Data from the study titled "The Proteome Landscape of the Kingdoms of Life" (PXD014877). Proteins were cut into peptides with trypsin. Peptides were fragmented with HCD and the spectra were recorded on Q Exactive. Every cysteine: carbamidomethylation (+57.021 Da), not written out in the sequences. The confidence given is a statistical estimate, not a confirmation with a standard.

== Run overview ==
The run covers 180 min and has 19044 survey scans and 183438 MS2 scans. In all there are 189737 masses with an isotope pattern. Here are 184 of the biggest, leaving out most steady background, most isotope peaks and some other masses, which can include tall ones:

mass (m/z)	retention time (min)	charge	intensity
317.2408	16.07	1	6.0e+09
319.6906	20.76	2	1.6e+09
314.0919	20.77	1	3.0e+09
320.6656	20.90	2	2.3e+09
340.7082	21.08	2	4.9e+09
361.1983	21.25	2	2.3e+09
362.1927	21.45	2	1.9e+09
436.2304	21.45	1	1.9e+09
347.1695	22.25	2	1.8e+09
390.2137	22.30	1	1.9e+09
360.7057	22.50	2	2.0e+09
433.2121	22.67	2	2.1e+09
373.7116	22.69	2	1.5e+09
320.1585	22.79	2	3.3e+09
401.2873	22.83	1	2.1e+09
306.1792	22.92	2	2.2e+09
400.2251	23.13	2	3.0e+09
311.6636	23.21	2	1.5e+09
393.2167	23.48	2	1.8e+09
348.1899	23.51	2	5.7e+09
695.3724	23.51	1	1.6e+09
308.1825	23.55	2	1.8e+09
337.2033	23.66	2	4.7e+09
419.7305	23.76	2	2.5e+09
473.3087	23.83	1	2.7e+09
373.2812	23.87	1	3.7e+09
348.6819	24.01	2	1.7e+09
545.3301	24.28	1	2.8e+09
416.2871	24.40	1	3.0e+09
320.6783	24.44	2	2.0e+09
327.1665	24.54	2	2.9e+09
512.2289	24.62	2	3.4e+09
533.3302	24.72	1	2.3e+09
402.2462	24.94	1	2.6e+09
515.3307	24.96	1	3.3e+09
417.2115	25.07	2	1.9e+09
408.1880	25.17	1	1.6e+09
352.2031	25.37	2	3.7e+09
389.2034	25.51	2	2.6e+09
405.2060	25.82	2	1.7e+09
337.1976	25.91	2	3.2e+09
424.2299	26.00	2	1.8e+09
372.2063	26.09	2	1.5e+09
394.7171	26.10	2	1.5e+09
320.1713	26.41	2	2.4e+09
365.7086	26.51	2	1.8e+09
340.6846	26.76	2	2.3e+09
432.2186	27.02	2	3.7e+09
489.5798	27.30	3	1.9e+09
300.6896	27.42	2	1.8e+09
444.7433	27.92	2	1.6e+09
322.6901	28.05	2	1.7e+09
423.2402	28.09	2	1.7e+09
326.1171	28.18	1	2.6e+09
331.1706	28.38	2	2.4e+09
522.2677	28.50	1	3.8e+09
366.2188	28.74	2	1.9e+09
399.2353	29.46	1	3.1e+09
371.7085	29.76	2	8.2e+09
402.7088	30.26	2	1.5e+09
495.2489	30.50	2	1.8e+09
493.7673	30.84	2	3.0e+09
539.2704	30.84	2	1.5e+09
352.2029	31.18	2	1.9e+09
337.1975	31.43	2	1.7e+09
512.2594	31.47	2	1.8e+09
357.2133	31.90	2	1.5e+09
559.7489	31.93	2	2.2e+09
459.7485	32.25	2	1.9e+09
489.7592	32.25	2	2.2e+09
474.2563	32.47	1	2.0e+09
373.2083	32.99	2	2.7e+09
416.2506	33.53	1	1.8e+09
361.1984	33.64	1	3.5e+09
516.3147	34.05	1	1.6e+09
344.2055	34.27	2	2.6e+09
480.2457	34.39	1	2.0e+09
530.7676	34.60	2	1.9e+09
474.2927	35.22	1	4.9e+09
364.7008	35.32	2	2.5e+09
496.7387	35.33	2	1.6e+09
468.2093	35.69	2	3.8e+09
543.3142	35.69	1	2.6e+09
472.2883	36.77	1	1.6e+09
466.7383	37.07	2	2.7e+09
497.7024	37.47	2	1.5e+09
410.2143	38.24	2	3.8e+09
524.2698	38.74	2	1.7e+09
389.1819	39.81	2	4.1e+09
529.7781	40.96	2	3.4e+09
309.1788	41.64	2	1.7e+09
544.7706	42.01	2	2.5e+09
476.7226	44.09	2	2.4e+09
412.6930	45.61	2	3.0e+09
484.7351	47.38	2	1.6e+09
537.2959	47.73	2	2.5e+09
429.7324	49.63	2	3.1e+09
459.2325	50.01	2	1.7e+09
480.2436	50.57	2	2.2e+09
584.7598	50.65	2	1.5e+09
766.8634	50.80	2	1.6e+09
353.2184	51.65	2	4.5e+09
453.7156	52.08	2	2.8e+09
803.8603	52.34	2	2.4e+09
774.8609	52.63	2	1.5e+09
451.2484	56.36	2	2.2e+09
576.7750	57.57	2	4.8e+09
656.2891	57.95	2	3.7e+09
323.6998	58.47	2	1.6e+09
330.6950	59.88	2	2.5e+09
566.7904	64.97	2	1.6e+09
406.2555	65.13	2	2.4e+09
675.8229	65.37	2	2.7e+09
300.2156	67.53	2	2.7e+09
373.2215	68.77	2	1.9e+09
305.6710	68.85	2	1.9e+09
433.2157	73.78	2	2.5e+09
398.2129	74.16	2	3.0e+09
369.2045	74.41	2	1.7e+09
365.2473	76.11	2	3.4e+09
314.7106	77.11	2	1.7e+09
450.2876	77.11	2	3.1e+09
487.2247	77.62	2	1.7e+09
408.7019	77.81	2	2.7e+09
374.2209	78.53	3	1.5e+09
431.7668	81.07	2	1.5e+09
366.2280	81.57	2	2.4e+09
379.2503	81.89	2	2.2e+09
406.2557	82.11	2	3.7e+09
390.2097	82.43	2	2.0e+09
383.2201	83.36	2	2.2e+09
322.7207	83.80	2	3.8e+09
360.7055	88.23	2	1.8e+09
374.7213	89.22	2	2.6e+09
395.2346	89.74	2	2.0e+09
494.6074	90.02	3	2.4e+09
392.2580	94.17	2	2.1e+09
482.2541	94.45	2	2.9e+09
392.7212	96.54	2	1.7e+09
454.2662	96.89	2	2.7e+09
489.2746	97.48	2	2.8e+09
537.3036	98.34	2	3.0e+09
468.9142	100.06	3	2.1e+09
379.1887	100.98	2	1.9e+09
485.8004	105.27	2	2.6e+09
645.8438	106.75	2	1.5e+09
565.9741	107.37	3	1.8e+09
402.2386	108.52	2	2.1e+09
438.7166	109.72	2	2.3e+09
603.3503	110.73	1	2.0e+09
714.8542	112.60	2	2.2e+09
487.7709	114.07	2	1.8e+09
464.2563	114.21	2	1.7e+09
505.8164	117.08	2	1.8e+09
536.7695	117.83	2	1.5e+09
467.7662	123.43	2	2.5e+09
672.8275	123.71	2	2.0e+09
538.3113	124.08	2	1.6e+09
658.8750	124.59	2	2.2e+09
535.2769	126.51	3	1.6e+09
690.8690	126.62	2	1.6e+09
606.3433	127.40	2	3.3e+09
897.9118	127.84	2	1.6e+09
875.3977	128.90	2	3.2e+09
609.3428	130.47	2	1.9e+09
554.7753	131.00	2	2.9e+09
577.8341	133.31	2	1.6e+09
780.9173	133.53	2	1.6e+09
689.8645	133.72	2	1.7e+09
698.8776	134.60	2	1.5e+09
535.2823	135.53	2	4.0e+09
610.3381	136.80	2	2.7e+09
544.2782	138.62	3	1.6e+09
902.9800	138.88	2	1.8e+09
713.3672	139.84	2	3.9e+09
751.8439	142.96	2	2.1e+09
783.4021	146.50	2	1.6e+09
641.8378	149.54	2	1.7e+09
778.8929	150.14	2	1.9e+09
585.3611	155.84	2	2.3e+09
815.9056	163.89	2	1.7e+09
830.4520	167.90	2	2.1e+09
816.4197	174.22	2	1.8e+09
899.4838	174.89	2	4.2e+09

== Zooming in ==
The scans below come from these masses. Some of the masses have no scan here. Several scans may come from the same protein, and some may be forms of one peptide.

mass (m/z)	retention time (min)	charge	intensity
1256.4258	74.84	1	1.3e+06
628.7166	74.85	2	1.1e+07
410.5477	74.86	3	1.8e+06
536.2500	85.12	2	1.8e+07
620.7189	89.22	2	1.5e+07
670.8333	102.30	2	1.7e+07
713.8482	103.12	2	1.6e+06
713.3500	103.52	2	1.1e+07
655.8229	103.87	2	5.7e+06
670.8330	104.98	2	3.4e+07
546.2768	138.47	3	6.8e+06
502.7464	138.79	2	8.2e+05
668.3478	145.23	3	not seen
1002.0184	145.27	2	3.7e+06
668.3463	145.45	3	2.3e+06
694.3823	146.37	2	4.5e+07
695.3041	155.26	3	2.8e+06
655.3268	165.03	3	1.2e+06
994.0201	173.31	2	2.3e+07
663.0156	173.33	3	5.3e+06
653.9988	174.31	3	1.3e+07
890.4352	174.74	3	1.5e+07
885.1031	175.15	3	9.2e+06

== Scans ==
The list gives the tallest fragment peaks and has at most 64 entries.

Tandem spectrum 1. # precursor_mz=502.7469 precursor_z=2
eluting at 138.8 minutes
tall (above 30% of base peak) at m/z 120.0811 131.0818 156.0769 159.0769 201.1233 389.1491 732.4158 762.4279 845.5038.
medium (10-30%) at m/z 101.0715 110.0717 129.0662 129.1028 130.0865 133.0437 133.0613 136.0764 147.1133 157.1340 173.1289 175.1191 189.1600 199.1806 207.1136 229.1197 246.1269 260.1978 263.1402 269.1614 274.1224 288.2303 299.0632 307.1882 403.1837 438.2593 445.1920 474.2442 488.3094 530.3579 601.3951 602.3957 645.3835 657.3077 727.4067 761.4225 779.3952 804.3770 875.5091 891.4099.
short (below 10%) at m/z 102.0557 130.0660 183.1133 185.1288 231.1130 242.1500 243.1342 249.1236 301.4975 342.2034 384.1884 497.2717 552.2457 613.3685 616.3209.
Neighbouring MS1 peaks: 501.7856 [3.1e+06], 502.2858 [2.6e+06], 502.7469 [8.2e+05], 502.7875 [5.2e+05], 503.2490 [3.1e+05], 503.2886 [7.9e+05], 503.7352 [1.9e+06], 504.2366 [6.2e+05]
Peak labels: [(156.08, "y1 +H"), (269.16, "y2 +I"), (384.19, "y3 +D"), (497.27, "y4 +L"), (657.31, "y5 +C"), (804.38, "y6 +F"), (891.41, "y7 +S"), (201.12, "b2 +IS"), (183.11, "b2-H2O"), (173.13, "a2"), (342.20, "int. LDI"), (389.15, "int. CLD"), (110.07, "imm. H"), (120.08, "imm. F"), (133.04, "imm. C(cam)")]
Best candidate: ISFCLDIH
Match confidence: 0.98

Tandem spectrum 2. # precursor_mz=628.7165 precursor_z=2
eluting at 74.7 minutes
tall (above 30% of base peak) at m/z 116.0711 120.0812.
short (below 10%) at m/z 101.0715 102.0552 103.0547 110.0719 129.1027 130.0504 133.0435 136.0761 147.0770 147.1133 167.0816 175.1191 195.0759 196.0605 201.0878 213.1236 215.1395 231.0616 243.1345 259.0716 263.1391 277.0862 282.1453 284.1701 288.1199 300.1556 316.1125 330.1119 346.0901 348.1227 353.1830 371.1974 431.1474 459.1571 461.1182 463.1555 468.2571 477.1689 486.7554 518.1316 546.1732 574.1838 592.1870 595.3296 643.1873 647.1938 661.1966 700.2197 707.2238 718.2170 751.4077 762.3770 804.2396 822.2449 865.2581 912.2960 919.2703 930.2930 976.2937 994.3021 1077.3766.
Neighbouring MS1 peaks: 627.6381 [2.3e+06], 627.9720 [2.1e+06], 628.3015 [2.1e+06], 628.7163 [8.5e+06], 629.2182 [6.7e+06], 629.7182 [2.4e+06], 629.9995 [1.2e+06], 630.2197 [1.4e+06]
Peak labels: [(116.07, "y1 +P"), (263.14, "y2 +F"), (277.09, "b2 +EM(ox)"), (348.12, "b3 +A"), (477.17, "b4 +E"), (592.19, "b5 +D"), (707.22, "b6 +D"), (822.24, "b7 +D"), (994.30, "b9 +DG"), (259.07, "b2-H2O"), (330.11, "b3-H2O"), (459.16, "b4-H2O"), (574.18, "b5-H2O"), (804.24, "b7-H2O"), (919.27, "b8-H2O"), (930.29, "b9-CH4SO"), (976.29, "b9-H2O"), (102.06, "a1"), (201.09, "int. AE"), (231.06, "int. DD"), (316.11, "int. AED"), (346.09, "int. DDD"), (461.12, "int. DDDD"), (120.08, "imm. F")]
Best candidate: EM(ox)AEDDDDGFP
Match confidence: 0.99

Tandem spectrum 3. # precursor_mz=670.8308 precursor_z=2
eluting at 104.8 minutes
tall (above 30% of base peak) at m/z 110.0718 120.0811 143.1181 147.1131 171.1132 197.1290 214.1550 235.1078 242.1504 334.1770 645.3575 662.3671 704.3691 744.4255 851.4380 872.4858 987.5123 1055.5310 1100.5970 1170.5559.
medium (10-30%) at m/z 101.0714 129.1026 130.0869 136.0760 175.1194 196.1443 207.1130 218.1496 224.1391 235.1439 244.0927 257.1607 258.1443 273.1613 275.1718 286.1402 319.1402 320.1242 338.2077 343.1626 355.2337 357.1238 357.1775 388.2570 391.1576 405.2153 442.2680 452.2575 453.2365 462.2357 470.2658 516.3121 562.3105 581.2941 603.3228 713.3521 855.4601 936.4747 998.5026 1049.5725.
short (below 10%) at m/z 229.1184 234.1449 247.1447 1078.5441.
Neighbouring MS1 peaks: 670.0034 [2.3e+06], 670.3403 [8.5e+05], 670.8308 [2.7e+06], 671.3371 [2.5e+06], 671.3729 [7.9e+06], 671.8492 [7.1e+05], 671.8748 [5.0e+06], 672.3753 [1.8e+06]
Peak labels: [(175.12, "y1 +R"), (603.32, "y6"), (704.37, "y7 +T"), (851.44, "y8 +F"), (998.50, "y9 +F"), (1055.53, "y10 +G"), (1170.56, "y11 +N(deam)"), (171.11, "b2 +AV"), (286.14, "b3 +N(deam)"), (343.16, "b4 +G"), (257.16, "y2-NH3"), (143.12, "a2"), (258.14, "a3"), (320.12, "int. N(deam)GF"), (120.08, "imm. F")]
Best candidate: AVN(deam)GFFTSNGAVR
Match confidence: 0.99

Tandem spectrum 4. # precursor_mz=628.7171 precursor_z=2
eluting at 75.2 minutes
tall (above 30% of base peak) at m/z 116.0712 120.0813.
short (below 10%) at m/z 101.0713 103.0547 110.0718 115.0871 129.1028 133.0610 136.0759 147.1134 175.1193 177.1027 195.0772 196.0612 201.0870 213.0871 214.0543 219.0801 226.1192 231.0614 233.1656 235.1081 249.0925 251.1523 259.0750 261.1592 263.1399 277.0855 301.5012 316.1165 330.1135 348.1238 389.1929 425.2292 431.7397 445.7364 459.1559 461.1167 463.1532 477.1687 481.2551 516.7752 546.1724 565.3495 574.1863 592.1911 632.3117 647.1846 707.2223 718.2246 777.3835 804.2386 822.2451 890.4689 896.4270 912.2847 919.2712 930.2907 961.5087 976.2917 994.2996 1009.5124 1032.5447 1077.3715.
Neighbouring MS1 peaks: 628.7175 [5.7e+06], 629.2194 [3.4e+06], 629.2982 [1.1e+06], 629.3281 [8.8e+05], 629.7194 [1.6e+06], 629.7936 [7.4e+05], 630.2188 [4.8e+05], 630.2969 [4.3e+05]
Same precursor as scan 2. The peaks in common include that scan's b3, b4, b5, b6, b7, b9, y1 and y2.
Peak labels: [(116.07, "y1 +P"), (263.14, "y2 +F"), (277.09, "b2 +EM(ox)"), (348.12, "b3 +A"), (477.17, "b4 +E"), (592.19, "b5 +D"), (707.22, "b6 +D"), (822.25, "b7 +D"), (994.30, "b9 +DG"), (213.09, "b2-CH4SO"), (259.08, "b2-H2O"), (330.11, "b3-H2O"), (459.16, "b4-H2O"), (574.19, "b5-H2O"), (804.24, "b7-H2O"), (919.27, "b8-H2O"), (976.29, "b9-H2O"), (1077.37, "b10-CH4SO"), (249.09, "a2"), (201.09, "int. AE"), (219.08, "int. M(ox)A"), (231.06, "int. DD"), (316.12, "int. AED"), (461.12, "int. DDDD"), (463.15, "int. M(ox)AED"), (120.08, "imm. F")]
Best candidate: EM(ox)AEDDDDGFP
Match confidence: 0.99

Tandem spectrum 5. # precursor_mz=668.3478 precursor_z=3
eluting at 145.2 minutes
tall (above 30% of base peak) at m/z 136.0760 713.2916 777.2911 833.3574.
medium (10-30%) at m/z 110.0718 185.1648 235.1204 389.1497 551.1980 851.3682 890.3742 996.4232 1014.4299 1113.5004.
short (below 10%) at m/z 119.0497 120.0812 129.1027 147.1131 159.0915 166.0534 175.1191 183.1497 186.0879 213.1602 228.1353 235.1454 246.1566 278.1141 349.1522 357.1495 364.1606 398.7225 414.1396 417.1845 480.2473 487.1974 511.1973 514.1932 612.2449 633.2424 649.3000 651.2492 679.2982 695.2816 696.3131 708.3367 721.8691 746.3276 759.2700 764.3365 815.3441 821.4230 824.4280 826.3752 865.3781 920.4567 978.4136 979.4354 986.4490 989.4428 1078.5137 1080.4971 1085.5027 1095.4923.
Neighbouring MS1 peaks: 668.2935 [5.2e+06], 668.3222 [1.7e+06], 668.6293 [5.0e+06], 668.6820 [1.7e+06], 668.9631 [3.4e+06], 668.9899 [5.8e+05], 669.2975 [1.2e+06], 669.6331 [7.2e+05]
Peak labels: [(175.12, "y1 +R"), (246.16, "y2 +A"), (1078.51, "y9"), (721.87, "y13^2"), (213.16, "b2 +VL"), (185.16, "a2"), (349.15, "int. NYA"), (480.25, "int. PGPLD"), (136.08, "imm. Y")]
Best candidate: VLNYAPGPLDTDM(ox)QLLAR
Match confidence: 0.90

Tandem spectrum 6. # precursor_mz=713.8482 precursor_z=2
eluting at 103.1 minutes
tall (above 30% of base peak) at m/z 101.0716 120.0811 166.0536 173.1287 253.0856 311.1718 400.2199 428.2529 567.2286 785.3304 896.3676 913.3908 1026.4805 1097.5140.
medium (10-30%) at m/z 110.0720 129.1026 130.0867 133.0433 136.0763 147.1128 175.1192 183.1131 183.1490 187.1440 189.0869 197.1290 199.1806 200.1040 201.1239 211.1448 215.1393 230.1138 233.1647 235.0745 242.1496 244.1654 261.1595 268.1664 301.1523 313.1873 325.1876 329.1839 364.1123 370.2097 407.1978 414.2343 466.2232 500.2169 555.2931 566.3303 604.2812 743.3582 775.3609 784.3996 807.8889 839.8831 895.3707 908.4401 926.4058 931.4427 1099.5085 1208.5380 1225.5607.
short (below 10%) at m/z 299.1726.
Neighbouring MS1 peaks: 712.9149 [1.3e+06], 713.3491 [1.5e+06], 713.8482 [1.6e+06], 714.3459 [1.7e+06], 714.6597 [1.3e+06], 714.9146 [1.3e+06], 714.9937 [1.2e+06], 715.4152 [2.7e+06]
Peak labels: [(147.11, "y1 +K"), (407.20, "y3 +ME"), (567.23, "y4 +C"), (785.33, "y6 +AF"), (913.39, "y7 +Q"), (1026.48, "y8 +I"), (1097.51, "y9 +A"), (1225.56, "y10 +Q"), (201.12, "b2 +VT"), (329.18, "b3 +Q"), (400.22, "b4 +A"), (129.10, "y1-H2O"), (130.09, "y1-NH3"), (895.37, "y7-H2O"), (896.37, "y7-NH3"), (1208.54, "y10-NH3"), (604.28, "y10-H2O^2"), (183.11, "b2-H2O"), (311.17, "b3-H2O"), (173.13, "a2"), (200.10, "int. QA"), (230.11, "int. TQ"), (242.15, "int. IQ"), (301.15, "int. TQA"), (313.19, "int. QAI"), (414.23, "int. TQAI"), (101.07, "imm. Q"), (120.08, "imm. F"), (133.04, "imm. C(cam)")]
Best candidate: VTQAIQAFCMEK as its M+1 isotope
Match confidence: 0.99

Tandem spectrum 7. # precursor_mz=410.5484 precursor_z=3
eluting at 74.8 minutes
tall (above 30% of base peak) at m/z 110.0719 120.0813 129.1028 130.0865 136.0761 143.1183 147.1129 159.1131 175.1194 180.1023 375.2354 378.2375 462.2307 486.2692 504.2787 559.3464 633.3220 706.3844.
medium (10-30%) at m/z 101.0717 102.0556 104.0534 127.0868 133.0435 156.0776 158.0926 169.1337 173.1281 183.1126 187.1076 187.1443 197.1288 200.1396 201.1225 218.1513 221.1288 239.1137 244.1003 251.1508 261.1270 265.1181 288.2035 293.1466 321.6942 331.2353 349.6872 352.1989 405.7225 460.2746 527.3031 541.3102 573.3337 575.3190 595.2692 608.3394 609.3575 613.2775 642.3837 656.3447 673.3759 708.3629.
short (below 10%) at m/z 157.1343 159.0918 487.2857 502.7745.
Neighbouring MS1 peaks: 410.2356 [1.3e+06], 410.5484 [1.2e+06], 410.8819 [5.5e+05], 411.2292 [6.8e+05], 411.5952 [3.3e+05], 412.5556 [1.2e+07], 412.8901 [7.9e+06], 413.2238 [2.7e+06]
Peak labels: [(175.12, "y1 +R"), (288.20, "y2 +L"), (375.24, "y3 +S"), (504.28, "y4 +E"), (352.20, "b3 +TIH"), (613.28, "b5 +TC"), (158.09, "y1-NH3"), (486.27, "y4-H2O"), (197.13, "b2-H2O"), (595.27, "b5-H2O"), (187.14, "a2"), (102.06, "imm. E"), (110.07, "imm. H"), (133.04, "imm. C(cam)")]
Best candidate: TIHTCLESLR
Match confidence: 0.99

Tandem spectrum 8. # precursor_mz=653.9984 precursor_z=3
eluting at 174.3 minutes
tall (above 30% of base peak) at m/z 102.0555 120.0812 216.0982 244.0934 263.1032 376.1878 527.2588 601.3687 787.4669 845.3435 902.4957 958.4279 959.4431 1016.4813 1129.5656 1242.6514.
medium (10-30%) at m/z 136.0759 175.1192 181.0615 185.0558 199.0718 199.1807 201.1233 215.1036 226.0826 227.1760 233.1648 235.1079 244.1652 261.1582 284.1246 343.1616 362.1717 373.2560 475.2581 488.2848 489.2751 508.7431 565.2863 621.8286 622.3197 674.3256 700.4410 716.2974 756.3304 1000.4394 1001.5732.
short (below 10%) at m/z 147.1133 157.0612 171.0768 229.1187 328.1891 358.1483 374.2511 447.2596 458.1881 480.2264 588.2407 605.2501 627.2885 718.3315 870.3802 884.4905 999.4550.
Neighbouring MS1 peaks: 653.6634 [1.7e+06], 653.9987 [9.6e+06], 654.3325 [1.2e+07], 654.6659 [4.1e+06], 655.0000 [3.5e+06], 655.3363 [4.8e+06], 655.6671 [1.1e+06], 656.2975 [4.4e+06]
Peak labels: [(147.11, "y1 +K"), (261.16, "y2 +N"), (527.26, "y4 +HE"), (674.33, "y5 +F"), (1016.48, "y9"), (508.74, "y9^2"), (1129.57, "y10 +L"), (565.29, "y10^2"), (1242.65, "y11 +L"), (621.83, "y11^2"), (244.09, "b2 +NE"), (343.16, "b3 +V"), (458.19, "b4 +D"), (999.46, "y9-NH3"), (226.08, "b2-H2O"), (216.10, "a2"), (199.18, "int. IL-CO"), (201.12, "int. EV-CO"), (215.10, "int. VD"), (227.18, "int. IL"), (229.12, "int. EV"), (235.11, "int. DF-CO"), (263.10, "int. DF"), (362.17, "int. VDF"), (376.19, "int. DFI"), (475.26, "int. VDFI"), (489.28, "int. DFIL"), (102.06, "imm. E"), (120.08, "imm. F")]
Best candidate: NEVDFILLGGDLFHENK
Match confidence: 0.99

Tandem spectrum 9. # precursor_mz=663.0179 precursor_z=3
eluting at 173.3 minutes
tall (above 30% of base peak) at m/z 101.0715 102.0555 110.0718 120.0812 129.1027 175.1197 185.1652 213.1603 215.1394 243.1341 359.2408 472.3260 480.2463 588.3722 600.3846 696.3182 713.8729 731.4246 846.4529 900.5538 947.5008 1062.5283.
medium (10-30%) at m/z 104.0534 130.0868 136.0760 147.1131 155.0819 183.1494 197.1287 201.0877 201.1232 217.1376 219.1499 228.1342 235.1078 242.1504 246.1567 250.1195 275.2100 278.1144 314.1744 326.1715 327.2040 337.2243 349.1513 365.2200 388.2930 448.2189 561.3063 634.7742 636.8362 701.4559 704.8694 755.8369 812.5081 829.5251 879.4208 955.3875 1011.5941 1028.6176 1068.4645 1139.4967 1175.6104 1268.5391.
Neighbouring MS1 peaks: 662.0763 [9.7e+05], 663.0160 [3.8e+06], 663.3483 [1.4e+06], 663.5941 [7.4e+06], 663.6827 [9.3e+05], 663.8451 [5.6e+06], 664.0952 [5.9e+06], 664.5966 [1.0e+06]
Compared with scan 5, the neutral mass is about 15.99 Da lighter. Recurring here: scan 5's b2, y1 and y2. Moved by the same mass, divided by the ion's charge: that scan's y9 to 1062.53, y13^2 to 713.87.
Peak labels: [(175.12, "y1 +R"), (246.16, "y2 +A"), (359.24, "y3 +L"), (472.33, "y4 +L"), (600.38, "y5 +Q"), (731.42, "y6 +M"), (846.45, "y7 +D"), (947.50, "y8 +T"), (1062.53, "y9 +D"), (1175.61, "y10 +L"), (636.84, "y11^2 +P"), (713.87, "y13^2 +PG"), (213.16, "b2 +VL"), (327.20, "b3 +N"), (561.31, "b5 +YA"), (704.87, "y13-H2O^2"), (185.17, "a2"), (326.17, "int. PLD"), (349.15, "int. NYA"), (365.22, "int. PGPL"), (480.25, "int. PGPLD"), (101.07, "imm. Q"), (104.05, "imm. M"), (136.08, "imm. Y")]
Best candidate: VLNYAPGPLDTDMQLLAR
Match confidence: 0.99

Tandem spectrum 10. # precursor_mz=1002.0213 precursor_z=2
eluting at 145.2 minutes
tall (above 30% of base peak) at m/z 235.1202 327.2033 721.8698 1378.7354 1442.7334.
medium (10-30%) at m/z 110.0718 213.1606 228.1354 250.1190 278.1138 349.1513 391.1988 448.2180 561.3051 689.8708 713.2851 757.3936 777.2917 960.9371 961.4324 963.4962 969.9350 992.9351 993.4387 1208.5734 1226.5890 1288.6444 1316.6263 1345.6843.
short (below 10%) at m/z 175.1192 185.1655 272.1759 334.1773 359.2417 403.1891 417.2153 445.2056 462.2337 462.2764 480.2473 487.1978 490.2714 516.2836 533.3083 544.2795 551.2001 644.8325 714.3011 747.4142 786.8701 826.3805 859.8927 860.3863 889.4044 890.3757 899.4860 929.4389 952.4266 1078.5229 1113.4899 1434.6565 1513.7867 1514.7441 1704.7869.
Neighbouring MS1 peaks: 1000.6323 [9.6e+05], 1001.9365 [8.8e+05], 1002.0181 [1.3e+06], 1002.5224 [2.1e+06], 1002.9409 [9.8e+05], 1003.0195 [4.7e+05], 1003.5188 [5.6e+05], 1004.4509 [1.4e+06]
Same neutral mass as scan 5, at another charge and at about the same time. Shared peaks include that scan's b2, y1, y9 and y13^2.
Peak labels: [(175.12, "y1 +R"), (359.24, "y3 +LA"), (747.41, "y6 +M(ox)QL"), (963.50, "y8 +TD"), (1078.52, "y9 +D"), (644.83, "y11^2 +PL"), (1345.68, "y12 +G"), (1442.73, "y13 +P"), (721.87, "y13^2"), (1513.79, "y14 +A"), (757.39, "y14^2"), (213.16, "b2 +VL"), (327.20, "b3 +N"), (490.27, "b4 +Y"), (561.31, "b5 +A"), (1378.74, "y13-CH4SO"), (689.87, "y13-CH4SO^2"), (544.28, "b5-NH3"), (185.17, "a2"), (462.28, "a4"), (533.31, "a5"), (349.15, "int. NYA"), (391.20, "int. LNY"), (462.23, "int. LNYA"), (480.25, "int. PGPLD")]
Best candidate: VLNYAPGPLDTDM(ox)QLLAR
Match confidence: 0.99

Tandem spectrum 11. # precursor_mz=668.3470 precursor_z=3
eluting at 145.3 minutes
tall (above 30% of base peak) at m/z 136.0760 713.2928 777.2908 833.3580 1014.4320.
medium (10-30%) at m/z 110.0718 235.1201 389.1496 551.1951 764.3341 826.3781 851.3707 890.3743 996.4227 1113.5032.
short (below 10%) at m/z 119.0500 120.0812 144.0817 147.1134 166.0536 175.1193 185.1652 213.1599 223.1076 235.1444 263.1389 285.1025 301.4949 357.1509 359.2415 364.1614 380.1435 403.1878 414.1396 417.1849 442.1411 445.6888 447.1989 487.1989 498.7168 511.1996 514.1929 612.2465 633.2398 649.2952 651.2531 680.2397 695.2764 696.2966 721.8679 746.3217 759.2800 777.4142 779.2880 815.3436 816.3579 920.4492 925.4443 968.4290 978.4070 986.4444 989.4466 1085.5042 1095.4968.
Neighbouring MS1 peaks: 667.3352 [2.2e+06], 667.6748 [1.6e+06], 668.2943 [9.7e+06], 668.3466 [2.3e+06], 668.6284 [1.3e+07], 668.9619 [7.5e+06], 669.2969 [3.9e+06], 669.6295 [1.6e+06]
The same precursor as scan 5 and at about the same time. Recurring here: that scan's b2, y1 and y13^2.
Peak labels: [(175.12, "y1 +R"), (359.24, "y3 +LA"), (721.87, "y13^2"), (213.16, "b2 +VL"), (185.17, "a2"), (136.08, "imm. Y")]
Best candidate: VLNYAPGPLDTDM(ox)QLLAR
Match confidence: 0.60

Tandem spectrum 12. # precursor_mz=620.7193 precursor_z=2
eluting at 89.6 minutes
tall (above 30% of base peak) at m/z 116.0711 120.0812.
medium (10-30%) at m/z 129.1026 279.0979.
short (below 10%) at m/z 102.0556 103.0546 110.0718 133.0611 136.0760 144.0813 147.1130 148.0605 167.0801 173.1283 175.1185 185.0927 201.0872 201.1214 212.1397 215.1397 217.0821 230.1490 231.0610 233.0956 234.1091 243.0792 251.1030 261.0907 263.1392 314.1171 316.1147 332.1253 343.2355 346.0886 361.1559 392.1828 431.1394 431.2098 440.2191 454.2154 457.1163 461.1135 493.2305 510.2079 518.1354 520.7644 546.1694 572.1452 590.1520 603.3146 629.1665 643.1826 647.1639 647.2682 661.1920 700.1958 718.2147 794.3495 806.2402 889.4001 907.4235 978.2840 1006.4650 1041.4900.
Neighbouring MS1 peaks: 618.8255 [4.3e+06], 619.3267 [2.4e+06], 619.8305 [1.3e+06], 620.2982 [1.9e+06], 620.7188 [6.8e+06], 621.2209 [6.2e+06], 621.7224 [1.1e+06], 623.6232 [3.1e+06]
Relative to scan 2, the neutral mass is about 15.99 Da lighter. The peaks in common include that scan's y1 and y2. Shifted by that mass: that scan's b2 to 261.09, b3 to 332.13, b7 to 806.24.
Peak labels: [(116.07, "y1 +P"), (263.14, "y2 +F"), (261.09, "b2 +EM"), (332.13, "b3 +A"), (806.24, "b7"), (978.28, "b9 +DG"), (243.08, "b2-H2O"), (314.12, "b3-H2O"), (102.06, "a1"), (233.10, "a2"), (201.09, "int. AE"), (231.06, "int. DD"), (316.11, "int. AED"), (346.09, "int. DDD"), (431.14, "int. AEDD"), (461.11, "int. DDDD"), (120.08, "imm. F")]
Best candidate: EMAEDDDDGFP
Match confidence: 0.95

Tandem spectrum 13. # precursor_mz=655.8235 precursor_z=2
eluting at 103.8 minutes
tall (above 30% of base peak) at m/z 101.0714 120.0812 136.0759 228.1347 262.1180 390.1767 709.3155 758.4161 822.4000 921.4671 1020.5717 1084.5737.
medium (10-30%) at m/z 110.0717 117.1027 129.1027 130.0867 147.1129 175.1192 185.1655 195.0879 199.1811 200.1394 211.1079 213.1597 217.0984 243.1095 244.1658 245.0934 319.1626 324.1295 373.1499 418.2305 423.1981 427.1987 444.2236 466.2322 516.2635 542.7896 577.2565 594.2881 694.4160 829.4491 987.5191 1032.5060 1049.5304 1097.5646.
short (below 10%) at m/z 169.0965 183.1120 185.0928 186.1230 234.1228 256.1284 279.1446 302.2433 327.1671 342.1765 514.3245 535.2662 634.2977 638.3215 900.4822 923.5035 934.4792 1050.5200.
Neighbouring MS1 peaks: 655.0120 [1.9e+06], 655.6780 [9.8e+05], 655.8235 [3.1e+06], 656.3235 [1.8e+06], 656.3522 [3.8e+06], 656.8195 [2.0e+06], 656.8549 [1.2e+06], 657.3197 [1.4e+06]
Peak labels: [(147.11, "y1 +K"), (319.16, "y3 +GD"), (466.23, "y4 +F"), (594.29, "y5 +Q"), (709.32, "y6 +D"), (822.40, "y7 +L"), (921.47, "y8 +V"), (1049.53, "y9 +Q"), (262.12, "b2 +FN"), (390.18, "b3 +Q"), (129.10, "y1-H2O"), (130.09, "y1-NH3"), (577.26, "y5-NH3"), (1032.51, "y9-NH3"), (516.26, "y9-H2O^2"), (245.09, "b2-NH3"), (373.15, "b3-NH3"), (234.12, "a2"), (185.17, "int. VL-CO"), (200.14, "int. QV-CO"), (213.16, "int. VL"), (228.13, "int. QV"), (243.11, "int. NQ"), (342.18, "int. NQV"), (101.07, "imm. Q"), (120.08, "imm. F")]
Best candidate: FNQVLDQFGDK
Match confidence: 0.99

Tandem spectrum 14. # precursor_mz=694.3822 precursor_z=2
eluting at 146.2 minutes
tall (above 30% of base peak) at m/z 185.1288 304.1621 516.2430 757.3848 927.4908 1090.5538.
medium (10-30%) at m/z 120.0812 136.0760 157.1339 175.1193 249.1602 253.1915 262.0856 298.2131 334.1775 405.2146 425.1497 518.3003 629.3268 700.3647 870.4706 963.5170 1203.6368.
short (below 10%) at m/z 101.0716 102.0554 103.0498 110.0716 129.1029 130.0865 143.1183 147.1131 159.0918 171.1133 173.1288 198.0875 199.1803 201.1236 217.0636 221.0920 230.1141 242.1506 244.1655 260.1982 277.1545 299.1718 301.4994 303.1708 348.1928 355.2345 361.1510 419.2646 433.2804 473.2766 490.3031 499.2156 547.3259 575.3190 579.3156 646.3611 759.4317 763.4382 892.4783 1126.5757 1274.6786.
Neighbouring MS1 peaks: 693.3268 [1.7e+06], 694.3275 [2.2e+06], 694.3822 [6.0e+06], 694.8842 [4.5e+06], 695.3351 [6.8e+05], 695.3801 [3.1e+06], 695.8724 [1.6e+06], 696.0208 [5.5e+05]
Peak labels: [(175.12, "y1 +R"), (304.16, "y2 +E"), (516.24, "y4 +PD"), (629.33, "y5 +I"), (700.36, "y6 +A"), (757.38, "y7 +G"), (870.47, "y8 +L"), (927.49, "y9 +G"), (1090.55, "y10 +Y"), (1203.64, "y11 +L"), (1274.68, "y12 +A"), (185.13, "b2 +IA"), (298.21, "b3 +L"), (518.30, "b5 +YG"), (499.22, "y4-NH3"), (157.13, "a2"), (490.30, "a5"), (143.12, "int. GL-CO"), (171.11, "int. GL"), (221.09, "int. YG"), (242.15, "int. LGA"), (249.16, "int. LY-CO"), (277.15, "int. LY"), (299.17, "int. GLGA"), (334.18, "int. LYG"), (348.19, "int. ALY"), (355.23, "int. LGAI"), (405.21, "int. ALYG"), (102.06, "imm. E"), (136.08, "imm. Y")]
Best candidate: IALYGLGAIPDER
Match confidence: 0.99

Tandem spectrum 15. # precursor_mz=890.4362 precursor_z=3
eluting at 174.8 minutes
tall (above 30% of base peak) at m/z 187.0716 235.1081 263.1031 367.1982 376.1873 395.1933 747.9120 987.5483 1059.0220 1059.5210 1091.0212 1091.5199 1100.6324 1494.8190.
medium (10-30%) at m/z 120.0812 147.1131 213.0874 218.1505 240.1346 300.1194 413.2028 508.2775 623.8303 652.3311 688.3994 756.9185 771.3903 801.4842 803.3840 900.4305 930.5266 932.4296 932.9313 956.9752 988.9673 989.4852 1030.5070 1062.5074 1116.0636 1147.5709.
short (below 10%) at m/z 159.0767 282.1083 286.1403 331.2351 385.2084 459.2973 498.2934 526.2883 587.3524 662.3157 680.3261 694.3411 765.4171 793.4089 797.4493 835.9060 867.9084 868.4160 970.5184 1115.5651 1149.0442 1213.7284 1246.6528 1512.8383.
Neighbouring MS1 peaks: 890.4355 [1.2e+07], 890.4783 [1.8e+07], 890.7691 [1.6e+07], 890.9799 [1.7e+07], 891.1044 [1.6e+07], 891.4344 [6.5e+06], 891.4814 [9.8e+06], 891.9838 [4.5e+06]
Peak labels: [(1246.65, "y10"), (623.83, "y10^2"), (803.38, "y13^2 +PM(ox)D"), (867.91, "y14^2 +E"), (932.43, "y15^2 +E"), (988.97, "y16^2 +L"), (1062.51, "y17^2 +F"), (1091.02, "y18^2 +G"), (1147.57, "y19^2 +L"), (263.10, "b2 +DF"), (376.19, "b3 +L"), (771.39, "y13-CH4SO^2"), (835.91, "y14-CH4SO^2"), (900.43, "y15-CH4SO^2"), (956.98, "y16-CH4SO^2"), (1030.51, "y17-CH4SO^2"), (1059.02, "y18-CH4SO^2"), (1115.57, "y19-CH4SO^2"), (235.11, "a2"), (120.08, "imm. F"), (868.42, "y14^2 13C"), (932.93, "y15^2 13C"), (1059.52, "y18-CH4SO^2 13C"), (1091.52, "y18^2 13C"), (1116.06, "y19-CH4SO^2 13C")]
Best candidate: DFLLGFLEEPM(ox)DTEAELQFRPR
Match confidence: 0.90

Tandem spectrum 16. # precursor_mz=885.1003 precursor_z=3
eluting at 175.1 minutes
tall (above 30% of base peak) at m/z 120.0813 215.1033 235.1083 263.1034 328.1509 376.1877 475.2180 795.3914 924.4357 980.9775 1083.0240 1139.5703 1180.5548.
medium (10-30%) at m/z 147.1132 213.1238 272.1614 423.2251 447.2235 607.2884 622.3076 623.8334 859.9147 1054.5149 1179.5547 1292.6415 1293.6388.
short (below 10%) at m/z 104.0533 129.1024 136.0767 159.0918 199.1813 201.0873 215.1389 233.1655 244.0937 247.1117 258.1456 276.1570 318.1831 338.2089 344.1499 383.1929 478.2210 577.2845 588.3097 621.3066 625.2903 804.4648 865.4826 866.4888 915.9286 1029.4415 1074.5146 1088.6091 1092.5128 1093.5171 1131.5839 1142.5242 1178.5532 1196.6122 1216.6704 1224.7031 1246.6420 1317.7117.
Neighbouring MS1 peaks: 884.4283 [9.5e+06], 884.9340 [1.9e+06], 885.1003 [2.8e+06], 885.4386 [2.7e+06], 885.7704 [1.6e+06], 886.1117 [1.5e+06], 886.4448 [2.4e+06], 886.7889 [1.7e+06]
Relative to scan 15, this peptide measures about 16.01 Da lighter. Recurring here: that scan's b2, b3 and y10^2. Shifted by that mass, divided by the ion's charge: that scan's y13^2 to 795.39, y14^2 to 859.91, y15^2 to 924.44, y16^2 to 980.98, y17^2 to 1054.51.
Peak labels: [(623.83, "y10^2"), (795.39, "y13^2 +PMD"), (859.91, "y14^2 +E"), (924.44, "y15^2 +E"), (980.98, "y16^2 +L"), (1054.51, "y17^2 +F"), (1083.02, "y18^2 +G"), (1139.57, "y19^2 +L"), (263.10, "b2 +DF"), (376.19, "b3 +L"), (915.93, "y15-NH3^2"), (1074.51, "y18-NH3^2"), (235.11, "a2"), (201.09, "int. EA"), (318.18, "int. LGF"), (447.22, "int. GFLE"), (104.05, "imm. M"), (120.08, "imm. F")]
Best candidate: DFLLGFLEEPMDTEAELQFRPR
Match confidence: 0.90

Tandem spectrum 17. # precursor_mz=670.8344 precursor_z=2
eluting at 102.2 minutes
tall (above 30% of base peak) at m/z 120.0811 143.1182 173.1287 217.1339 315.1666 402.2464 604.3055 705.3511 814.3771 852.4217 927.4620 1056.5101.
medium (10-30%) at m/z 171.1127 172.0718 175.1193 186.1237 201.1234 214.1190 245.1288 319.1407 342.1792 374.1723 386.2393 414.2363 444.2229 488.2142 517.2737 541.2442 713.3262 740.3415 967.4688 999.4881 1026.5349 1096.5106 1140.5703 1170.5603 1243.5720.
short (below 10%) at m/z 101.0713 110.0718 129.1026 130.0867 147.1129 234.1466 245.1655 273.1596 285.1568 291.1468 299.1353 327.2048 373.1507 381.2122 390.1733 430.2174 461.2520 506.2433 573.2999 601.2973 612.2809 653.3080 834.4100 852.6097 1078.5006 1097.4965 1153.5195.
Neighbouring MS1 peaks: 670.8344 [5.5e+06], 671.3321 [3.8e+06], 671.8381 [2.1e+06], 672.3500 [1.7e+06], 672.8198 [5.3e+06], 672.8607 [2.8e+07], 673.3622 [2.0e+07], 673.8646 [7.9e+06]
Same precursor as scan 3, but 3 min earlier. A modification may sit on another residue here, which would move the fragments between the two sites. Shared peaks include scan 3's b2, y1 and y11.
Peak labels: [(175.12, "y1 +R"), (402.25, "y4 +GAV"), (517.27, "y5 +N(deam)"), (604.31, "y6 +S"), (705.35, "y7 +T"), (852.42, "y8 +F"), (999.49, "y9 +F"), (1056.51, "y10 +G"), (1170.56, "y11 +N"), (171.11, "b2 +AV"), (285.16, "b3 +N"), (342.18, "b4 +G"), (834.41, "y8-H2O"), (1153.52, "y11-NH3"), (143.12, "a2"), (172.07, "int. NG"), (186.12, "int. VN-CO"), (214.12, "int. VN"), (319.14, "int. NGF"), (120.08, "imm. F")]
Best candidate: AVNGFFTSN(deam)GAVR
Match confidence: 0.99

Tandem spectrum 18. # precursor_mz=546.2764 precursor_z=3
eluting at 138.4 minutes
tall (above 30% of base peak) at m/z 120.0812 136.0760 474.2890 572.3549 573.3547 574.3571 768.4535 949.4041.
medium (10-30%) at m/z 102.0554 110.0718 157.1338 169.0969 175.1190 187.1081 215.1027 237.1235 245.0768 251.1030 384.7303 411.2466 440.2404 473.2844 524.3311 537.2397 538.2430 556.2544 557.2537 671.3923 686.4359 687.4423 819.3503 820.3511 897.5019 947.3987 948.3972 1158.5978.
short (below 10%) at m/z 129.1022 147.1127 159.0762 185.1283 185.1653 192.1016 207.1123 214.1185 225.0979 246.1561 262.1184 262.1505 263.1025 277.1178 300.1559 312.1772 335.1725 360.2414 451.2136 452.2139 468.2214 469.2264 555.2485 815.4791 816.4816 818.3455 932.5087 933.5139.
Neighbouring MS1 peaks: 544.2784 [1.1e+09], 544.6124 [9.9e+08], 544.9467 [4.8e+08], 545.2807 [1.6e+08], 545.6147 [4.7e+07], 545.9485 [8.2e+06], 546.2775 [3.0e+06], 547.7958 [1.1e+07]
Peak labels: [(175.12, "y1 +R"), (312.18, "y2 +H"), (411.25, "y3 +V"), (524.33, "y4 +I"), (671.39, "y5 +F"), (768.45, "y6 +P"), (384.73, "y6^2"), (897.50, "y7 +E"), (1158.60, "y10 +GGF"), (215.10, "b2 +VD"), (440.24, "y7-H2O^2"), (187.11, "a2"), (159.08, "int. TG"), (262.12, "int. GGF"), (277.12, "int. FE"), (102.06, "imm. E"), (110.07, "imm. H"), (120.08, "imm. F"), (136.08, "imm. Y")]
Best candidate: VDYTGGFEPFIVHR
Match confidence: 0.99

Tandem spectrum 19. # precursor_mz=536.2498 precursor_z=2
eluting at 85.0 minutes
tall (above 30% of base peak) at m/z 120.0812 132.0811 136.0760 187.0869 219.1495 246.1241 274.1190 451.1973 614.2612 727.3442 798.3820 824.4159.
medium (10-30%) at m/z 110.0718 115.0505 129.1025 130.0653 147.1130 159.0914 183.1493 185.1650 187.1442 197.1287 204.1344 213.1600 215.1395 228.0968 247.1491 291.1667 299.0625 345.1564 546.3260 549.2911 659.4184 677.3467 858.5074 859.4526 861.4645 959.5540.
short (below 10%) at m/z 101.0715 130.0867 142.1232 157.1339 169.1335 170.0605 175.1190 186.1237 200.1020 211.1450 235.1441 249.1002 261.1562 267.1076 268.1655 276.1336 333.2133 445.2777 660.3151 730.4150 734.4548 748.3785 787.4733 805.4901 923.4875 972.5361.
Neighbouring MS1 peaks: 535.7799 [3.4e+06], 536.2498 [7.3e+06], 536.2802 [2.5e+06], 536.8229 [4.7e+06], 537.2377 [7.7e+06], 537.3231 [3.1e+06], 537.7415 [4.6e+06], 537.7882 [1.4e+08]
Peak labels: [(147.11, "y1 +K"), (204.13, "y2 +G"), (291.17, "y3 +S"), (451.20, "y4 +C"), (614.26, "y5 +Y"), (727.34, "y6 +L"), (798.38, "y7 +A"), (274.12, "b2 +SW"), (345.16, "b3 +A"), (129.10, "y1-H2O"), (130.09, "y1-NH3"), (186.12, "y2-H2O"), (246.12, "a2"), (136.08, "imm. Y"), (159.09, "imm. W")]
Best candidate: SWALYCSGK
Match confidence: 0.99
Likely also present: ITAQLTGAIGK [z=2] - b2 215.14, y5 445.28, y6 546.33, y8 787.47, y9 858.51, y10 959.55

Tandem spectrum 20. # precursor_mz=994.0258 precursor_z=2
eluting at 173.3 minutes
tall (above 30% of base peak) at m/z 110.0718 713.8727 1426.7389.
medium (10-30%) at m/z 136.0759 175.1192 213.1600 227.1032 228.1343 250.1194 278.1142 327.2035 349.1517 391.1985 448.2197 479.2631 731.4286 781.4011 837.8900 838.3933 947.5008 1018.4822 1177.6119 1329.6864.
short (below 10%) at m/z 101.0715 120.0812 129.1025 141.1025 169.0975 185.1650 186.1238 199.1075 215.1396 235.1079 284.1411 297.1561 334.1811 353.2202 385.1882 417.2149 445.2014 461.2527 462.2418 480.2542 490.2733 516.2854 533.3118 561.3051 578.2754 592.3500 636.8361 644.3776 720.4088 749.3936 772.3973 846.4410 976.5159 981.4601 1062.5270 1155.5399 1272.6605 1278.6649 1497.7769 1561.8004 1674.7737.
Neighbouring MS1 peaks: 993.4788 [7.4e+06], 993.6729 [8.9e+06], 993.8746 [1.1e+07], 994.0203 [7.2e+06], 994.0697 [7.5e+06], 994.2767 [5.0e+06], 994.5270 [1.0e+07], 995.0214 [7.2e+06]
The same neutral mass as scan 9, in a different charge state and at about the same time. The peaks in common include scan 9's b3, b5, y1, y6, y8, y9, y11^2 and y13^2.
Peak labels: [(175.12, "y1 +R"), (731.43, "y6"), (947.50, "y8 +TD"), (1062.53, "y9 +D"), (1272.66, "y11 +PL"), (636.84, "y11^2"), (1329.69, "y12 +G"), (1426.74, "y13 +P"), (713.87, "y13^2"), (1497.78, "y14 +A"), (749.39, "y14^2"), (213.16, "b2 +VL"), (327.20, "b3 +N"), (561.31, "b5 +YA"), (185.17, "a2"), (533.31, "a5"), (141.10, "int. AP-CO"), (169.10, "int. AP"), (228.13, "int. LN"), (235.11, "int. YA"), (250.12, "int. NY-CO"), (278.11, "int. NY"), (349.15, "int. NYA"), (391.20, "int. LNY"), (101.07, "imm. Q"), (136.08, "imm. Y")]
Best candidate: VLNYAPGPLDTDMQLLAR
Match confidence: 0.90

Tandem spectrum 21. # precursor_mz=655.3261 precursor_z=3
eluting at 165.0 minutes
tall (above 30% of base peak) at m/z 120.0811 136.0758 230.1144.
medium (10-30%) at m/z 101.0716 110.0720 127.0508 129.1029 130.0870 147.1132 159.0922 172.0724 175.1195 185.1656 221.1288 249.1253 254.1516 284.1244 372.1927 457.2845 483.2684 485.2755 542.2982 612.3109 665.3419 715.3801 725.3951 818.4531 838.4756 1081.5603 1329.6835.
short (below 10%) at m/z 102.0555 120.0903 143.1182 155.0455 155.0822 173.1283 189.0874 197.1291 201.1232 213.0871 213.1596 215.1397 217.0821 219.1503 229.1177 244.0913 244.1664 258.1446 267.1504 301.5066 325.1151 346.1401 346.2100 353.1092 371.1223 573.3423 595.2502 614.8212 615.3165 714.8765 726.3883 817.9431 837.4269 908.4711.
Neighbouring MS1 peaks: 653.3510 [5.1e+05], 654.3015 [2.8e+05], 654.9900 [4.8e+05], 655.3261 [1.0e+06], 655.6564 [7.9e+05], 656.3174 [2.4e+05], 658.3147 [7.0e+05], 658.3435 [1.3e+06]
Peak labels: [(147.11, "y1 +K"), (346.21, "y3 +AQ"), (483.27, "y4 +H"), (612.31, "y5 +E"), (725.40, "y6 +L"), (838.48, "y7 +I"), (1081.56, "y9 +NE"), (614.82, "y10^2 +F"), (1329.68, "y11 +T"), (665.34, "y11^2"), (714.88, "y12^2 +V"), (172.07, "b2 +GN"), (129.10, "y1-H2O"), (130.09, "y1-NH3"), (258.14, "y2-NH3"), (155.05, "b2-NH3"), (371.12, "b4-NH3"), (101.07, "imm. Q"), (102.06, "imm. E"), (110.07, "imm. H"), (120.08, "imm. F"), (715.38, "y12^2 13C")]
Best candidate: GNDTFVTFNEILEHAQK as its M+1 isotope
Match confidence: 0.99

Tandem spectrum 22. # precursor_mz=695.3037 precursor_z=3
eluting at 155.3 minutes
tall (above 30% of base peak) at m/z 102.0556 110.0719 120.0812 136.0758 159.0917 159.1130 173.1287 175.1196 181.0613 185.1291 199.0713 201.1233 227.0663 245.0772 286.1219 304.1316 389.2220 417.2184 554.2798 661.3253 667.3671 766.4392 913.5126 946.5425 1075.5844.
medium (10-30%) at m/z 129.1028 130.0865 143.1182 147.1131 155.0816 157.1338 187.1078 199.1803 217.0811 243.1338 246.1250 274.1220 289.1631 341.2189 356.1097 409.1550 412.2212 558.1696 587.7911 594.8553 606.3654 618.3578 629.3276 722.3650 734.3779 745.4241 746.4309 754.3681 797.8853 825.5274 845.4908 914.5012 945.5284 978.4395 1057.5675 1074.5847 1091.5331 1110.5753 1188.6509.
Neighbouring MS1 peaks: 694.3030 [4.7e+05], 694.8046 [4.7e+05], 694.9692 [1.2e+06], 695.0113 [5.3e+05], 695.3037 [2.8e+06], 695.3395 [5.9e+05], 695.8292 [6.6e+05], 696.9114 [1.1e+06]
Peak labels: [(175.12, "y1 +R"), (289.16, "y2 +N"), (417.22, "y3 +Q"), (554.28, "y4 +H"), (667.37, "y5 +I"), (766.44, "y6 +V"), (913.51, "y7 +F"), (587.79, "y9^2 +NM(ox)"), (661.33, "y10^2 +F"), (754.37, "y11^2 +W"), (797.89, "y12^2 +S"), (245.08, "b2 +ED"), (1110.58, "y9-CH4SO"), (629.33, "y10-CH4SO^2"), (722.37, "y11-CH4SO^2"), (227.07, "b2-H2O"), (356.11, "b3-H2O"), (558.17, "b5-H2O"), (102.06, "a1"), (217.08, "a2"), (409.16, "int. FNM(ox)"), (110.07, "imm. H"), (120.08, "imm. F"), (159.09, "imm. W")]
Best candidate: EDEDSWFNM(ox)FVIHQNR as its M+1 isotope
Match confidence: 0.99

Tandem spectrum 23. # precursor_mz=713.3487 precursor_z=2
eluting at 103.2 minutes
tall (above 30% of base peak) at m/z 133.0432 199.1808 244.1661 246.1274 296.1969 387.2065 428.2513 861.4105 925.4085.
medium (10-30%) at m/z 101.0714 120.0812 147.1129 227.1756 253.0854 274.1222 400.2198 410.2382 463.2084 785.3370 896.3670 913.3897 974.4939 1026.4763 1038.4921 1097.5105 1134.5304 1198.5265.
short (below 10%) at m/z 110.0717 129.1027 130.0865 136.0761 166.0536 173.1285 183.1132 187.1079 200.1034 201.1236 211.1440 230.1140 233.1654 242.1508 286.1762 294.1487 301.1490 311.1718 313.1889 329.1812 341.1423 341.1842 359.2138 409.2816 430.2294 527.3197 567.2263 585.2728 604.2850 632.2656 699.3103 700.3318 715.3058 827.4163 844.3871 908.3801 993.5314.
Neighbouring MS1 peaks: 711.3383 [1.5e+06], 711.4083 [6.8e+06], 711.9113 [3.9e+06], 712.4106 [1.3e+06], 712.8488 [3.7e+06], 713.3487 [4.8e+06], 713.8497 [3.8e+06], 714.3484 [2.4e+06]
Peak labels: [(147.11, "y1 +K"), (567.23, "y4 +CME"), (785.34, "y6 +AF"), (913.39, "y7 +Q"), (1026.48, "y8 +I"), (1097.51, "y9 +A"), (201.12, "b2 +VT"), (329.18, "b3 +Q"), (400.22, "b4 +A"), (129.10, "y1-H2O"), (130.09, "y1-NH3"), (896.37, "y7-NH3"), (604.29, "y10-H2O^2"), (183.11, "b2-H2O"), (311.17, "b3-H2O"), (173.13, "a2"), (101.07, "imm. Q"), (120.08, "imm. F"), (133.04, "imm. C(cam)")]
Best candidate: VTQAIQAFCMEK
Match confidence: 0.99

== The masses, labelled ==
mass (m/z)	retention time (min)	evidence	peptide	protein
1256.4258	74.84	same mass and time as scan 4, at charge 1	EM(ox)AEDDDDGFP	PSMD3
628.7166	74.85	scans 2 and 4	EM(ox)AEDDDDGFP	PSMD3
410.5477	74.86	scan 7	TIHTCLESLR	MRE11
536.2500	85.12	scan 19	SWALYCSGK	SPR
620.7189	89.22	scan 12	EMAEDDDDGFP	PSMD3
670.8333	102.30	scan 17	AVNGFFTSN(deam)GAVR	PSMD3
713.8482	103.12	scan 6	VTQAIQAFCMEK as its M+1 isotope	MRE11
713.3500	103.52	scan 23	VTQAIQAFCMEK	MRE11
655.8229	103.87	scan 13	FNQVLDQFGDK	PSMD3
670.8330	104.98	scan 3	AVN(deam)GFFTSNGAVR	PSMD3
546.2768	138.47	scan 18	VDYTGGFEPFIVHR	MRE11
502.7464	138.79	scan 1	ISFCLDIH	PSMD3
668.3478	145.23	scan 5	VLNYAPGPLDTDM(ox)QLLAR	SPR
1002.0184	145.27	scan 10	VLNYAPGPLDTDM(ox)QLLAR	SPR
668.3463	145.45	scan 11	VLNYAPGPLDTDM(ox)QLLAR (uncertain)	SPR, if the peptide is right
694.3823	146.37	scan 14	IALYGLGAIPDER	MRE11
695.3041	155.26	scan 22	EDEDSWFNM(ox)FVIHQNR as its M+1 isotope	MRE11
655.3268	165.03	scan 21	GNDTFVTFNEILEHAQK as its M+1 isotope	MRE11
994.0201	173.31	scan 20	VLNYAPGPLDTDMQLLAR	SPR
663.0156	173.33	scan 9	VLNYAPGPLDTDMQLLAR	SPR
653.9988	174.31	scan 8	NEVDFILLGGDLFHENK	MRE11
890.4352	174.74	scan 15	DFLLGFLEEPM(ox)DTEAELQFRPR	PSMD3
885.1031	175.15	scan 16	DFLLGFLEEPMDTEAELQFRPR	PSMD3

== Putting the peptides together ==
- Scans 1, 2, 3, 4, 12, 13, 15, 16 and 17: 5 peptides of 26S proteasome non-ATPase regulatory subunit 3 (PSMD3, A0A8V0ZTT4). These scans cover residues 101-135, 360-370, 552-559 and 596-606 of its 606 residues.
- Scans 5, 9, 10, 19 and 20: 2 peptides of Sepiapterin reductase (SPR, A0A8V0ZD26). These scans cover residues 207-215 and 234-251 of its 302 residues. Scan 11 may belong here too.
- Scans 6, 7, 8, 14, 18, 21, 22 and 23: 7 peptides of Double-strand break repair protein MRE11 (MRE11, Q9IAM7). These scans cover residues 33-66, 71-80, 176-188, 205-220, 328-339 and 367-380 of its 700 residues.